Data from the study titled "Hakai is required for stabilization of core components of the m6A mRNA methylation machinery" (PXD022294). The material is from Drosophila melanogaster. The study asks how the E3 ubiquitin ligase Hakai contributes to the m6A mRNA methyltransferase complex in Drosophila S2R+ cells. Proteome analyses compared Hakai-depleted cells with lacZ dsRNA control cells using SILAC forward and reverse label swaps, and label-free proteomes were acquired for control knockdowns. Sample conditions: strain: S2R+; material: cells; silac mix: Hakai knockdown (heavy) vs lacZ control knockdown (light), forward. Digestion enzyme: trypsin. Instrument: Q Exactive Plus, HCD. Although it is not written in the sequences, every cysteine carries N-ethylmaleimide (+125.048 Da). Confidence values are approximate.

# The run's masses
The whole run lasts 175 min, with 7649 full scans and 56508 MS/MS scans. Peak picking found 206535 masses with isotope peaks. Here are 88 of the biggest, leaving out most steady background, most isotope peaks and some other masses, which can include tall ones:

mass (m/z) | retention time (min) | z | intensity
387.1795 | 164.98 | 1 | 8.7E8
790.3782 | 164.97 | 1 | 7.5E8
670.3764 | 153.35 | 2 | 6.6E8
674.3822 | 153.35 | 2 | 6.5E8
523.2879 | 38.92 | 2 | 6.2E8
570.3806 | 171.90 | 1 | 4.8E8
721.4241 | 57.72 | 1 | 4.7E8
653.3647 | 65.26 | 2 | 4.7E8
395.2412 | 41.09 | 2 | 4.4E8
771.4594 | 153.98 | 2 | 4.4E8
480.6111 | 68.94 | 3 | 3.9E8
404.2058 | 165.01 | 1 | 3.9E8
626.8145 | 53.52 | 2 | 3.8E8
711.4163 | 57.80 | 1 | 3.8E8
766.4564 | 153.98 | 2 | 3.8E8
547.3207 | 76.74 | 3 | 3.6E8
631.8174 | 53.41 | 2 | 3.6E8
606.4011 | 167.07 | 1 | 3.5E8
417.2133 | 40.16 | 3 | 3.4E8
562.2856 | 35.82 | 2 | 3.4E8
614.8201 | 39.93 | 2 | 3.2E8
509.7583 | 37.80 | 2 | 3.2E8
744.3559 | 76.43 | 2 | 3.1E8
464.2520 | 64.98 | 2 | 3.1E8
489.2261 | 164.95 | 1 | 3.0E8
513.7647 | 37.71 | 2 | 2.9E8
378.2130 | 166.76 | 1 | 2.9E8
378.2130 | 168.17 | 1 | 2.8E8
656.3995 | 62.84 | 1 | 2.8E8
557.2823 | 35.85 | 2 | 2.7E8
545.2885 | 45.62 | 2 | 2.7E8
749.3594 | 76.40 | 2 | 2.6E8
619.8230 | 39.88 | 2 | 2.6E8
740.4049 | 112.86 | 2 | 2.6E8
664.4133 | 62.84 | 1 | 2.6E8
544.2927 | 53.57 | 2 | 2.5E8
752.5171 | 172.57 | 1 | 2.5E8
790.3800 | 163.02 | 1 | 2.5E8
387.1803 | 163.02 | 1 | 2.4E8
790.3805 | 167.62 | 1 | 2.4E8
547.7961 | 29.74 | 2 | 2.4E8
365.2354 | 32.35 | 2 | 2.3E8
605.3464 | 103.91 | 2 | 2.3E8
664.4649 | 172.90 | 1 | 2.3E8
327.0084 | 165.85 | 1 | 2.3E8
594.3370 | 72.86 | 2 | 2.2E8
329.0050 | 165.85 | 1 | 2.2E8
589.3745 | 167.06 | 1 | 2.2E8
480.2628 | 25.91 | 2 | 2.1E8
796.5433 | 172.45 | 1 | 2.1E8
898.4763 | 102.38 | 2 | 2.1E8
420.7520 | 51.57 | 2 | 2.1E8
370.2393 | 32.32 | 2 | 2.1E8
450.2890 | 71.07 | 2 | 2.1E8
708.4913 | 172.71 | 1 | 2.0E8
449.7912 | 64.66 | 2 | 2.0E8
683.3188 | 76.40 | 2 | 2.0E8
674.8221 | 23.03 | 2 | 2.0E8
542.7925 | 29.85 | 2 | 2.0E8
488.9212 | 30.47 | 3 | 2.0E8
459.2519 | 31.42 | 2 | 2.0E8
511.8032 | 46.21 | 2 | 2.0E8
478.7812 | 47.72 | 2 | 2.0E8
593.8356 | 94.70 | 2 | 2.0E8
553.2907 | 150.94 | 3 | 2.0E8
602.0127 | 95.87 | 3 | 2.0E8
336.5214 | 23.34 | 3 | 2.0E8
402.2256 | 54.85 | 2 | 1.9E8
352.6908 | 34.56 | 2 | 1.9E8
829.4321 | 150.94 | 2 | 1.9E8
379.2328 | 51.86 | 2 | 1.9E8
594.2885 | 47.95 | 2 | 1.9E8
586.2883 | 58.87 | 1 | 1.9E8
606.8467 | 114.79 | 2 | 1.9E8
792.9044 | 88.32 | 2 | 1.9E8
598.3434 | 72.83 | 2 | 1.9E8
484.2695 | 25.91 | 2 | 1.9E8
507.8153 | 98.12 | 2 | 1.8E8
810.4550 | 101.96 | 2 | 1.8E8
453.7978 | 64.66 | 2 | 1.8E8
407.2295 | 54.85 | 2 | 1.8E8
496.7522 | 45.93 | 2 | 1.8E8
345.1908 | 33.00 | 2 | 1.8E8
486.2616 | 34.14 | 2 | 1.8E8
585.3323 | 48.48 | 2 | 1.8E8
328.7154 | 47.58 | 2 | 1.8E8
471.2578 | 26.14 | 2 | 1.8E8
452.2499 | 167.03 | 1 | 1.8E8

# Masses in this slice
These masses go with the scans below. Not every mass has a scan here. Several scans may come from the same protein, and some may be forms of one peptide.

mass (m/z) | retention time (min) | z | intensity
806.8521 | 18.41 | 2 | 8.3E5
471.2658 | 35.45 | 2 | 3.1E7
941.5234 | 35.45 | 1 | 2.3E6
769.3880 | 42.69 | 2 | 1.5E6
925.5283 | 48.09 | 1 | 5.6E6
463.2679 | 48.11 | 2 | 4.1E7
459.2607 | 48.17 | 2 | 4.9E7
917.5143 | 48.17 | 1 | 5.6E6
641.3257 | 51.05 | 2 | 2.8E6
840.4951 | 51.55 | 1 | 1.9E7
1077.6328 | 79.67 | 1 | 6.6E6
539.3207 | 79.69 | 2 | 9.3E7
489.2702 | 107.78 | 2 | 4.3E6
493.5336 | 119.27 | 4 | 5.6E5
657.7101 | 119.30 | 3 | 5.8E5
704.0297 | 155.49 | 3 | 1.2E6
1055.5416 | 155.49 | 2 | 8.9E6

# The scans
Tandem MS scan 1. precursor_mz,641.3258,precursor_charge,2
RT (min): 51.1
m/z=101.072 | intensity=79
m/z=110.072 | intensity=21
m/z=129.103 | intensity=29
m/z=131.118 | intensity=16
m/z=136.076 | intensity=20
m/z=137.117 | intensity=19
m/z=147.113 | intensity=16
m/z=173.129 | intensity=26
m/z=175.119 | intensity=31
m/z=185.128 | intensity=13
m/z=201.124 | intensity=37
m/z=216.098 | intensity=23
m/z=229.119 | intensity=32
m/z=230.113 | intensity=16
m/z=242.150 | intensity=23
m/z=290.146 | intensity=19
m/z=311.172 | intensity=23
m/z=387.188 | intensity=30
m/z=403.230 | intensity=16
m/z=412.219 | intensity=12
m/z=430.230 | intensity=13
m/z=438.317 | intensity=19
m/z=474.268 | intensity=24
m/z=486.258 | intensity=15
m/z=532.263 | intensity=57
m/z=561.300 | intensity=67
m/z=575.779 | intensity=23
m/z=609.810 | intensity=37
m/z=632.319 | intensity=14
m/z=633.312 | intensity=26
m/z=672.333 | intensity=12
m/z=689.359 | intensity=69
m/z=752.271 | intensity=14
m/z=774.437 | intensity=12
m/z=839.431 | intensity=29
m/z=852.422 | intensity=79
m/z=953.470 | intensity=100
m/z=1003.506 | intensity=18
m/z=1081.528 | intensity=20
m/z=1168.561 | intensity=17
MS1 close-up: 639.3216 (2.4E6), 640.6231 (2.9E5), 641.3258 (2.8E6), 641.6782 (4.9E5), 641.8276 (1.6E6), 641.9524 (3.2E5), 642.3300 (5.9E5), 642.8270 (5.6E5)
Assigned peaks:
ion	m/z
immonium Q	101.07
immonium Y	136.08
a2	173.13
y1	175.12
int(AL)	185.13
b2	201.12
int(SQ)	216.10
int(LD)	229.12
int(QT)	230.11
y2	290.15
b3-18	311.17
int(SALD)	387.19
y3	403.23
b4-18	412.22
b4	430.23
y4	474.27
y9-18^2	532.26
y5	561.30
y10-18^2	575.78
prec-18^2	632.32
y6-17	672.33
y6	689.36
y7	852.42
y8	953.47
y9	1081.53
y10	1168.56
Proposed peptide: LSQTYQSALDR
Estimated confidence: 99%
From: Uncharacterized protein, isoform C (Rer1, A0A140SRF8)

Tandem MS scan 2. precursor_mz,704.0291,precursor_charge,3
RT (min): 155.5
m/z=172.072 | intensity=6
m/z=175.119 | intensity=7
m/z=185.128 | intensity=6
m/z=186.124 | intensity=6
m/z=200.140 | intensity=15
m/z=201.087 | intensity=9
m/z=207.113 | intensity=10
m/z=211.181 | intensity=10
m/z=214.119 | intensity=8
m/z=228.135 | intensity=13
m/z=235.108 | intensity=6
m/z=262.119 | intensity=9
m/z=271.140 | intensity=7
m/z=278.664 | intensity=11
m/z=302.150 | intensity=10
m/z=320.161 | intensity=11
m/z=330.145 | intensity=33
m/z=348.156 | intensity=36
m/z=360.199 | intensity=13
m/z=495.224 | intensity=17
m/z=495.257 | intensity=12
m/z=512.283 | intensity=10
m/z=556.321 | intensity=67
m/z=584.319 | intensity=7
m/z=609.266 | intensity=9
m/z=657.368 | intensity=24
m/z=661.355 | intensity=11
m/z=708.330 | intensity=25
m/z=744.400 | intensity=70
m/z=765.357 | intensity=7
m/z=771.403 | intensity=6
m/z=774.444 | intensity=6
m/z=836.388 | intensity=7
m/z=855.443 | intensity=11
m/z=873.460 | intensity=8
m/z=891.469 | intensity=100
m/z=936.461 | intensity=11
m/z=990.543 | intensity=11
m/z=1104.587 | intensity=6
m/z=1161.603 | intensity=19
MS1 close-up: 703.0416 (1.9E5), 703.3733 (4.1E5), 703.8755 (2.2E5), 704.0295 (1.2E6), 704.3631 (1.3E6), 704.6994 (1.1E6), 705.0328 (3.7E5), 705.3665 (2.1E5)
Assigned peaks:
ion	m/z
int(GN)	172.07
y1	175.12
int(AL)	185.13
int(NV-28)	186.12
b2	201.09
int(SF-28)	207.11
int(NV)	214.12
int(VGA)	228.14
int(SF)	235.11
int(FN)	262.12
int(NVG)	271.14
y5^2	278.66
a3	320.16
b3-18	330.15
b3	348.16
y3	360.20
b4	495.22
y5	556.32
b5	609.27
y6	657.37
b6	708.33
y7	744.40
b7	765.36
b8	836.39
y8-18	873.46
y8	891.47
y9	990.54
y10	1104.59
y11	1161.60
Proposed peptide: (ac)-ASFFNVGALGNVFSTPVGQR
Estimated confidence: 99%
From: GH05942p (DmTOM1, Q9VSZ1)

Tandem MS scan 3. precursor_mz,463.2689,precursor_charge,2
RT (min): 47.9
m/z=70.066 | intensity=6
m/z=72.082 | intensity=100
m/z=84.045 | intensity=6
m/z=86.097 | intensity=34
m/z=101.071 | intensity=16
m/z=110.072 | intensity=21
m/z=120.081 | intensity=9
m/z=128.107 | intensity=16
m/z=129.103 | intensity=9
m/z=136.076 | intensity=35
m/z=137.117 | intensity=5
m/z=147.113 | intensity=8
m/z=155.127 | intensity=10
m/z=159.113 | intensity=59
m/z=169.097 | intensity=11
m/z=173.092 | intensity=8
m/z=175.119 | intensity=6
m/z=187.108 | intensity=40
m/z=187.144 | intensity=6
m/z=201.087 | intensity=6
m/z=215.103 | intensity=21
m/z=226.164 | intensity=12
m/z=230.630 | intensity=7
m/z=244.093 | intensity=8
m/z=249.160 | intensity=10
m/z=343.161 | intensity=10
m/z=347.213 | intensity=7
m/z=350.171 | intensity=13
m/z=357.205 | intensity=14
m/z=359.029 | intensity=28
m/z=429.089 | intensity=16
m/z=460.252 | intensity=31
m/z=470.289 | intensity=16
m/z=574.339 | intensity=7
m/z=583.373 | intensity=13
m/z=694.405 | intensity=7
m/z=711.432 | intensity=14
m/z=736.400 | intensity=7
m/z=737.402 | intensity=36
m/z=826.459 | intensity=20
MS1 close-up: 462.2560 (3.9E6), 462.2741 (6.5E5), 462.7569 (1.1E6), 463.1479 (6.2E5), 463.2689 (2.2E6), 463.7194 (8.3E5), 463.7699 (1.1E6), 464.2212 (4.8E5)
Assigned peaks:
ion	m/z
immonium V	72.08
immonium Q-17	84.05
immonium L/I	86.10
immonium Q	101.07
y1-18	137.12
y1	155.13
a2	187.11
b2	215.10
y2	226.16
int(DQ)	244.09
b3	343.16
y3	357.21
y4	470.29
y5	583.37
y6-17	694.41
y6	711.43
y7	826.46
Proposed peptide: VDQIIMAK(+8)
Estimated confidence: 99%
From: T-complex protein 1 subunit theta (CCT8, Q7K3J0)

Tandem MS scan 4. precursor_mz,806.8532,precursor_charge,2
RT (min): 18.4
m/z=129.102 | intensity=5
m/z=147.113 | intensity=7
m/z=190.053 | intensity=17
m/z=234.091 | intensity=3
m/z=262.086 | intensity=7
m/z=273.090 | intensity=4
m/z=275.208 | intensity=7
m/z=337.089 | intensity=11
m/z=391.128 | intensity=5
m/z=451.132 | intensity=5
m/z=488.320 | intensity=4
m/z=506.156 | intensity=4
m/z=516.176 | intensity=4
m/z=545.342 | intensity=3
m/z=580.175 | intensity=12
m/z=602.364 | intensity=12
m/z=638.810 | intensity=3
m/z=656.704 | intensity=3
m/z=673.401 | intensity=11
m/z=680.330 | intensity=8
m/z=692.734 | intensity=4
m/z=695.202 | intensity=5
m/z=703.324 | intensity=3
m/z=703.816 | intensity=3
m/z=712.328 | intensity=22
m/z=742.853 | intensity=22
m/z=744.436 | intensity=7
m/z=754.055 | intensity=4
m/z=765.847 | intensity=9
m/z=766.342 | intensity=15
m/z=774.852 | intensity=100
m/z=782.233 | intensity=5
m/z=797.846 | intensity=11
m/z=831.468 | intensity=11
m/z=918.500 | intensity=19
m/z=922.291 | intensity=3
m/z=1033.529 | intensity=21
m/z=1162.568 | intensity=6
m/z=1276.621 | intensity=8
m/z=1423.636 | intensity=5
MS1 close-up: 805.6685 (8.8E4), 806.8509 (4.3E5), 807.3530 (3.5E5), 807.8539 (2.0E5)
Assigned peaks:
ion	m/z
y1-18	129.10
y1	147.11
b1	190.05
int(M(ox)N-28)	234.09
int(M(ox)N)	262.09
b2-64	273.09
y2	275.21
b2	337.09
int(M(ox)NE)	391.13
b3	451.13
y5	488.32
int(M(ox)NED)	506.16
b4-64	516.18
y6	545.34
b4	580.18
y7	602.36
y14^2	638.81
y8	673.40
y15-64^2	680.33
b5	695.20
y15-18^2	703.32
y15-17^2	703.82
y15^2	712.33
y9	744.44
prec-64^2	774.85
b6	782.23
prec-18^2	797.85
y10	831.47
y11	918.50
b8-18	922.29
y12	1033.53
y13	1162.57
y14	1276.62
Proposed peptide: (ac)-M(ox)M(ox)NEDSSAAGGGGVKK
Estimated confidence: 99%
From: Uncharacterized protein, isoform C (Rer1, A0A140SRF8)

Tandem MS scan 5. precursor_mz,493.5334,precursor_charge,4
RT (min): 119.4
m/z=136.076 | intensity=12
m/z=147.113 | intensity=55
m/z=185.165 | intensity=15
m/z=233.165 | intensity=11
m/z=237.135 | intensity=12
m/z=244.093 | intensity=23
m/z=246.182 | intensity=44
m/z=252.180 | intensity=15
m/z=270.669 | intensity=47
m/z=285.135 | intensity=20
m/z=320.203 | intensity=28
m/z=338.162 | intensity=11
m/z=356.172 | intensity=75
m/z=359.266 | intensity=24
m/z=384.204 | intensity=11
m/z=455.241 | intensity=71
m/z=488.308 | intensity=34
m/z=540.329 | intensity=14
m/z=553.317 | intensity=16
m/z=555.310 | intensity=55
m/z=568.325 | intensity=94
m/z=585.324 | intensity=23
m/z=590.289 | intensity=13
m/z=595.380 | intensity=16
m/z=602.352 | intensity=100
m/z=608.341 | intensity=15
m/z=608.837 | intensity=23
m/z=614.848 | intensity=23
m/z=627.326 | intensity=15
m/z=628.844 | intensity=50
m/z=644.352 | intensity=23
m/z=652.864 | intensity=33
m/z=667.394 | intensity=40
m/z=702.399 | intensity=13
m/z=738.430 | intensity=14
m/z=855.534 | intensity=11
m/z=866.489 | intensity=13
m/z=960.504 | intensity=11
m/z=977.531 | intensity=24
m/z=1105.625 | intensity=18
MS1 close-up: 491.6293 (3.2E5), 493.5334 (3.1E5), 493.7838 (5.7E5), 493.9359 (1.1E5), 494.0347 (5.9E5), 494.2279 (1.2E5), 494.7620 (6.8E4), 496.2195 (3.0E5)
Assigned peaks:
ion	m/z
y1	147.11
int(HV)	237.14
int(NE)	244.09
y2	246.18
int(FH)	285.14
b3-18	338.16
b3	356.17
y3	359.27
int(FHV)	384.20
b4	455.24
y4	488.31
a5	540.33
y9^2	553.32
b10^2	555.31
b5	568.33
y5-17	585.32
y5	602.35
y10-18^2	608.34
y10-17^2	608.84
b11^2	628.84
y11-17^2	644.35
y11^2	652.86
b6	667.39
y12^2	702.40
b7	738.43
b8	866.49
y8-17	960.50
y8	977.53
y9	1105.63
Proposed peptide: AFHVLVAQKDFINELVK
Estimated confidence: 99%
From: GH05942p (DmTOM1, Q9VSZ1)

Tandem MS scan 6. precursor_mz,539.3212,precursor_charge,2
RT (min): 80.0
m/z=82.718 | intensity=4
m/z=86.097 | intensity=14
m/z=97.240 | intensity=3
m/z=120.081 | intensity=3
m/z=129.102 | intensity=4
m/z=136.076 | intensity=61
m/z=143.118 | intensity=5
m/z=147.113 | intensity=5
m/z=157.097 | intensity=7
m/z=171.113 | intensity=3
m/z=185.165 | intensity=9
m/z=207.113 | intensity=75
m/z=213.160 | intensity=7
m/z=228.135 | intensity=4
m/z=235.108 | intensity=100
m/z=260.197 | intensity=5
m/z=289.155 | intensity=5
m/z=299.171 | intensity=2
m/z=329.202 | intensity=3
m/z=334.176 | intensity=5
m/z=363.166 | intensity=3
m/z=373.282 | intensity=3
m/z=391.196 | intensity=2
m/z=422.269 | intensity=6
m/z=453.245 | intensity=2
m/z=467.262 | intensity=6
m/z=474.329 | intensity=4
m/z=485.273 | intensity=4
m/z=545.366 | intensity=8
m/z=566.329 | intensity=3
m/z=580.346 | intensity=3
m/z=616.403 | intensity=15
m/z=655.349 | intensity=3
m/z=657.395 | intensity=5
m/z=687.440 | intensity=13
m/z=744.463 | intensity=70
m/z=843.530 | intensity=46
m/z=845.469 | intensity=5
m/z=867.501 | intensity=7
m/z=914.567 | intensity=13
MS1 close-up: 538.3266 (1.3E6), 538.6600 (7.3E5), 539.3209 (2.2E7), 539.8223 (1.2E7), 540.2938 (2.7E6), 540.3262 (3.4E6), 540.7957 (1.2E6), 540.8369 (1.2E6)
Assigned peaks:
ion	m/z
immonium L/I	86.10
y1-18	129.10
immonium Y	136.08
int(AV-28)	143.12
y1	147.11
int(VG)	157.10
int(AV)	171.11
a2	207.11
int(AVG)	228.14
b2	235.11
y2	260.20
int(AVGA)	299.17
b3	334.18
y3	373.28
b4	391.20
y9^2	422.27
y4	474.33
y5	545.37
y6	616.40
y7	687.44
y8	744.46
y9	843.53
y10	914.57
Proposed peptide: YAVGAAATILK
Estimated confidence: 99%
From: T-complex protein 1 subunit theta (CCT8, Q7K3J0)

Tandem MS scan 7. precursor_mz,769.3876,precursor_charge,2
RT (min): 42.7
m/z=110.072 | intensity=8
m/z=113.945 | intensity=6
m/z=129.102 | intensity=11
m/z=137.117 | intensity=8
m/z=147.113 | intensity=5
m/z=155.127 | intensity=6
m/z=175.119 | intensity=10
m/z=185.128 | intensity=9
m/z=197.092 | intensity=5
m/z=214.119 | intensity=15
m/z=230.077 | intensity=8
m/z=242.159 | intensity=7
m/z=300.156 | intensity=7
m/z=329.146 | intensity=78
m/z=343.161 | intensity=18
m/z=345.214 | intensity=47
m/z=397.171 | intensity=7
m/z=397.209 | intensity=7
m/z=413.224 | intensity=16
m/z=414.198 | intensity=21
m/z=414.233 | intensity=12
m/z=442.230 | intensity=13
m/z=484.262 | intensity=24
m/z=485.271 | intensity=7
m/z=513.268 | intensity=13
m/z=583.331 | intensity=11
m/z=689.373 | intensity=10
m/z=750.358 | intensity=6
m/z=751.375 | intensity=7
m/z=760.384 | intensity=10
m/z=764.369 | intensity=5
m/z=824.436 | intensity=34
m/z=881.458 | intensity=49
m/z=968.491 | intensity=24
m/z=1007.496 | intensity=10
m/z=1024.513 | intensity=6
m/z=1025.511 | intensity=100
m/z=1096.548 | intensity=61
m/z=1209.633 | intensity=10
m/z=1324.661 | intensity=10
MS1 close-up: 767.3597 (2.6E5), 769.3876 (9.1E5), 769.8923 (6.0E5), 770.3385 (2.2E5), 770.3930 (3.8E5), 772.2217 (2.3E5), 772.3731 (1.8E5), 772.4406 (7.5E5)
Assigned peaks:
ion	m/z
y1-18	137.12
y1	155.13
int(LA)	185.13
b2-17	197.09
b2	214.12
int(ND)	230.08
y2	242.16
int(DLA)	300.16
b3	329.15
int(NDL)	343.16
y4	413.22
int(NDLA)	414.20
a4	414.23
b4	442.23
y5	484.26
a5	485.27
b5	513.27
y6	583.33
prec-18^2	760.38
y9	824.44
y10	881.46
y11	968.49
y12-18	1007.50
y12	1025.51
y13	1096.55
y14	1209.63
y15	1324.66
Proposed peptide: VNDLAGSGPGSVAGNSK(+8)
Estimated confidence: 99%
From: Uncharacterized protein, isoform C (Rer1, A0A140SRF8)

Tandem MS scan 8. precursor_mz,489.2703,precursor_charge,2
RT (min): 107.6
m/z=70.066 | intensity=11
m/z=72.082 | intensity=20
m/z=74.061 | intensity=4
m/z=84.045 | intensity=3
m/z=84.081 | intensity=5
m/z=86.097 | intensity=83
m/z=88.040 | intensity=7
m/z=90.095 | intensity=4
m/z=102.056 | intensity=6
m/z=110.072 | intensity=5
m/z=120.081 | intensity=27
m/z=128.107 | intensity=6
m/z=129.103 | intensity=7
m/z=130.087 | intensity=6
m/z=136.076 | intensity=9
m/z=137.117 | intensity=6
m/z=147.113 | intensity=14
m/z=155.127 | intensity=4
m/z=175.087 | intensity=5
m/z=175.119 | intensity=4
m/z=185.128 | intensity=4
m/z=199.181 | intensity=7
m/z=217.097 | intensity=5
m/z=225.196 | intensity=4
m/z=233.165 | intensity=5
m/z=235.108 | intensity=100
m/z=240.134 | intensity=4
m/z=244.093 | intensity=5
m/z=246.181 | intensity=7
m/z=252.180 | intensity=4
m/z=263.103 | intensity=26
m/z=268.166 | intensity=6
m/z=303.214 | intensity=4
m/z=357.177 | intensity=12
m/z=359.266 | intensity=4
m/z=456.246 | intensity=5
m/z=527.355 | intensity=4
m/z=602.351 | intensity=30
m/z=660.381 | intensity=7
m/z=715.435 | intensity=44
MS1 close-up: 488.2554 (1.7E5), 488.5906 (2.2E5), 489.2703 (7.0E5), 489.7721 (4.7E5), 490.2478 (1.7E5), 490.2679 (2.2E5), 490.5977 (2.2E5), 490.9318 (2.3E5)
Compared with scan 5, this peptide measures about 993.58 Da lighter. Shared peaks include that scan's y1, y2, y3 and y5.
Assigned peaks:
ion	m/z
immonium V	72.08
immonium E-18	84.05
immonium K-17	84.08
immonium L/I	86.10
a1	88.04
immonium E	102.06
immonium F	120.08
y1-18	129.10
y1-17	130.09
y1	147.11
a2	235.11
int(NE)	244.09
y2	246.18
b2	263.10
int(INE)	357.18
y3	359.27
int(NELV)	456.25
y5	602.35
y6	715.44
Proposed peptide: DFINELVK
Estimated confidence: 80%
From: GH05942p (DmTOM1, Q9VSZ1), if the peptide is right

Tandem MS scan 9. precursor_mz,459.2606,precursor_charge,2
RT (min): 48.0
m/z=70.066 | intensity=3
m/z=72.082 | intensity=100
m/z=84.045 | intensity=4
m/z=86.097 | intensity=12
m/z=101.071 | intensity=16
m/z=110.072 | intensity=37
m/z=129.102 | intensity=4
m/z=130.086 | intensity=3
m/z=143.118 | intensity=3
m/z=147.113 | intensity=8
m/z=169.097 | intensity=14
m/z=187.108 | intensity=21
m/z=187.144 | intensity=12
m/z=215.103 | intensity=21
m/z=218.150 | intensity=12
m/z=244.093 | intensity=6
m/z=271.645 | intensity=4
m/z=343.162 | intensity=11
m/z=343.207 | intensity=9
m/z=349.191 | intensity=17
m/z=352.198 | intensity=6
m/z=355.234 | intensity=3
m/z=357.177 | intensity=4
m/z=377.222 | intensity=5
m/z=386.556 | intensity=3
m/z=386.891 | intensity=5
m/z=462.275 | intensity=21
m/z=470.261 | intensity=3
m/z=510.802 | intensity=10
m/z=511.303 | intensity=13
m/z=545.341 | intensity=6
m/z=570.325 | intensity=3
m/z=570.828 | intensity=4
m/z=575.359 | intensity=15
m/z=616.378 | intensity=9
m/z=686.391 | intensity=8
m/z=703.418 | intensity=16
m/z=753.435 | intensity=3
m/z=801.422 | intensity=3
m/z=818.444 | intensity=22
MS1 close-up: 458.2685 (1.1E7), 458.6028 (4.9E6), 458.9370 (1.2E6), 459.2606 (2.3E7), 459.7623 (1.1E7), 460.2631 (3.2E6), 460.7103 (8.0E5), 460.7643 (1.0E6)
Relative to scan 3, the neutral mass is about 8.02 Da lighter. Shared peaks include that scan's b2 and b3. Moved by the same mass: scan 3's y1 to 147.11, y2 to 218.15, y3 to 349.19, y4 to 462.28, y5 to 575.36.
Assigned peaks:
ion	m/z
immonium V	72.08
immonium Q-17	84.05
immonium L/I	86.10
immonium Q	101.07
y1-18	129.10
y1-17	130.09
y1	147.11
a2	187.11
b2	215.10
y2	218.15
int(DQ)	244.09
b3	343.16
y3	349.19
int(QII)	355.23
int(DQI)	357.18
y4	462.28
int(DQII)	470.26
y5	575.36
y6-17	686.39
y6	703.42
y7-17	801.42
y7	818.44
Proposed peptide: VDQIIMAK
Estimated confidence: 99%
From: T-complex protein 1 subunit theta (CCT8, Q7K3J0)
Probable co-eluting peptide: TLHPAVHAGILSR, 3+, precursor 457.93. Ions: b3 352.20, y5 545.34, y6 616.38, y7 753.44

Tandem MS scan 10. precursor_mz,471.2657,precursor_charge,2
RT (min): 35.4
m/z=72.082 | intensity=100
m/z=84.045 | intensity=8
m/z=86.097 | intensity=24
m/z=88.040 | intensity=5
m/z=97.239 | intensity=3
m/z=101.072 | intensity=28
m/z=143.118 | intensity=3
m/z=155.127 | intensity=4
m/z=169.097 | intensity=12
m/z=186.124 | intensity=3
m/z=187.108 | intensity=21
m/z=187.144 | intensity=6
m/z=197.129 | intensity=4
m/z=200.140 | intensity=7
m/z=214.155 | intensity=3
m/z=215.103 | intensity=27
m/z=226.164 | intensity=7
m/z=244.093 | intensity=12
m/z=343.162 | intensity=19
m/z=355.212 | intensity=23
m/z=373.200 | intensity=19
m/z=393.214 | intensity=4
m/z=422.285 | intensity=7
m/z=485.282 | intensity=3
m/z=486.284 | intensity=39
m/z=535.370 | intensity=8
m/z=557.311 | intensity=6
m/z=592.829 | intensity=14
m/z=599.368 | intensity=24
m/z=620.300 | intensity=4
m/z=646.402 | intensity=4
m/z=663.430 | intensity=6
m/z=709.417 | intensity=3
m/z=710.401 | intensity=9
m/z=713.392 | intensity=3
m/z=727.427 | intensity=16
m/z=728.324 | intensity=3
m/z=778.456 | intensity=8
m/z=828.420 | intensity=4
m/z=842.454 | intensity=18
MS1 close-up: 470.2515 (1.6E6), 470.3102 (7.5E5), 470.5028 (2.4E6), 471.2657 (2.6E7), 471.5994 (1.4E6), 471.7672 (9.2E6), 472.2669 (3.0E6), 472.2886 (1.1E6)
Compared with scan 3, this peptide measures about 15.99 Da heavier. Shared peaks include that scan's b2, b3, y1 and y2. Shifted by that mass: that scan's y3 to 373.20, y4 to 486.28, y5 to 599.37, y6 to 727.43, y7 to 842.45.
Assigned peaks:
ion	m/z
immonium V	72.08
immonium Q-17	84.05
immonium L/I	86.10
immonium D	88.04
immonium Q	101.07
y1	155.13
a2	187.11
b2	215.10
y2	226.16
int(DQ)	244.09
b3	343.16
y3	373.20
y4-64	422.29
y4	486.28
y5-64	535.37
y5	599.37
y6-64	663.43
y6-17	710.40
y6	727.43
y7-64	778.46
y7	842.45
Proposed peptide: VDQIIM(ox)AK(+8)
Estimated confidence: 99%
From: T-complex protein 1 subunit theta (CCT8, Q7K3J0)

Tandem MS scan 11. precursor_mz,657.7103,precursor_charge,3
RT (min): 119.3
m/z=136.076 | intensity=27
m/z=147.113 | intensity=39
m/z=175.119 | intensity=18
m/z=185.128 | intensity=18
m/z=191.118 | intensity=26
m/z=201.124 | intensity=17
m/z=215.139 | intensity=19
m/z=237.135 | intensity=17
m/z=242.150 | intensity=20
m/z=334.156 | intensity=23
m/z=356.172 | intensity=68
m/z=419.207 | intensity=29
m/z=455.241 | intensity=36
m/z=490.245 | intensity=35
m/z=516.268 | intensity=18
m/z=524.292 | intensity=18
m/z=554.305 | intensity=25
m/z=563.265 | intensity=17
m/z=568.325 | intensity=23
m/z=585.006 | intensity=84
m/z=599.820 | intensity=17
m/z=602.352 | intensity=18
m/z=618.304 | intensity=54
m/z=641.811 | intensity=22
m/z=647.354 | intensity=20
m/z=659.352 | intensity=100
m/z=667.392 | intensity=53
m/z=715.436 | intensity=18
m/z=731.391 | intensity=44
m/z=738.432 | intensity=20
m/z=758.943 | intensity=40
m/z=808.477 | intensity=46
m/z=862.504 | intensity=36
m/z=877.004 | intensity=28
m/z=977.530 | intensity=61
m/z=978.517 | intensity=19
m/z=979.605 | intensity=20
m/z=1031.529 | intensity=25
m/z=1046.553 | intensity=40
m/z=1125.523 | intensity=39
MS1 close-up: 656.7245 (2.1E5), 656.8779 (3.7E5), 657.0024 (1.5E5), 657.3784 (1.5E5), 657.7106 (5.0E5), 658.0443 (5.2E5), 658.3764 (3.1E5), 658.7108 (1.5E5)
The same neutral mass as scan 5, at another charge and at about the same time. Shared peaks include scan 5's b3, b4, b5, b6, b7, y1, y5 and y8.
Assigned peaks:
ion	m/z
y1	147.11
a2	191.12
b3	356.17
b4	455.24
b5	568.33
y15^3	585.01
y5	602.35
b6	667.39
y6	715.44
b7	738.43
y13^2	758.94
y14^2	808.48
y7	862.50
y15^2	877.00
y8	977.53
Proposed peptide: AFHVLVAQKDFINELVK
Estimated confidence: 99%
From: GH05942p (DmTOM1, Q9VSZ1)

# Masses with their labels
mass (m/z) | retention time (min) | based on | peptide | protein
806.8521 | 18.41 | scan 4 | (ac)-M(ox)M(ox)NEDSSAAGGGGVKK | Rer1
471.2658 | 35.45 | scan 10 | VDQIIM(ox)AK(+8) | CCT8
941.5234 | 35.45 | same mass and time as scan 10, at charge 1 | VDQIIM(ox)AK(+8) | CCT8
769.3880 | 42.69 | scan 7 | VNDLAGSGPGSVAGNSK(+8) | Rer1
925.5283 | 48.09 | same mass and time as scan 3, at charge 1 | VDQIIMAK(+8) | CCT8
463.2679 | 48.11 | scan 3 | VDQIIMAK(+8) | CCT8
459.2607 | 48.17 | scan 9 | VDQIIMAK | CCT8
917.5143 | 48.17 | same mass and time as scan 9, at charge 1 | VDQIIMAK | CCT8
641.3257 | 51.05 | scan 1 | LSQTYQSALDR | Rer1
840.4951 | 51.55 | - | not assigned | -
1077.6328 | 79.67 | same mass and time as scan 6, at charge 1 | YAVGAAATILK | CCT8
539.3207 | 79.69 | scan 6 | YAVGAAATILK | CCT8
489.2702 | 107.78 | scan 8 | DFINELVK (uncertain) | DmTOM1, if the peptide is right
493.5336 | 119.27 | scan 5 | AFHVLVAQKDFINELVK | DmTOM1
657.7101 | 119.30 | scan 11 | AFHVLVAQKDFINELVK | DmTOM1
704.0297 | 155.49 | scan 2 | (ac)-ASFFNVGALGNVFSTPVGQR | DmTOM1
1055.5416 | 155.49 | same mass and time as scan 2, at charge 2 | (ac)-ASFFNVGALGNVFSTPVGQR | DmTOM1

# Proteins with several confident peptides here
- Scans 1, 4 and 7: 3 peptides of Uncharacterized protein, isoform C (Rer1, A0A140SRF8). These scans cover residues 1-16, 21-31 and 187-203 of its 265 residues.
- Scans 2, 5 and 11: 2 peptides of GH05942p (DmTOM1, Q9VSZ1). These scans cover residues 2-21 and 91-107 of its 543 residues. Scan 8 may belong here too.
- Scans 3, 6, 9 and 10: 2 peptides of T-complex protein 1 subunit theta (CCT8, Q7K3J0). These scans cover residues 511-529 of its 546 residues.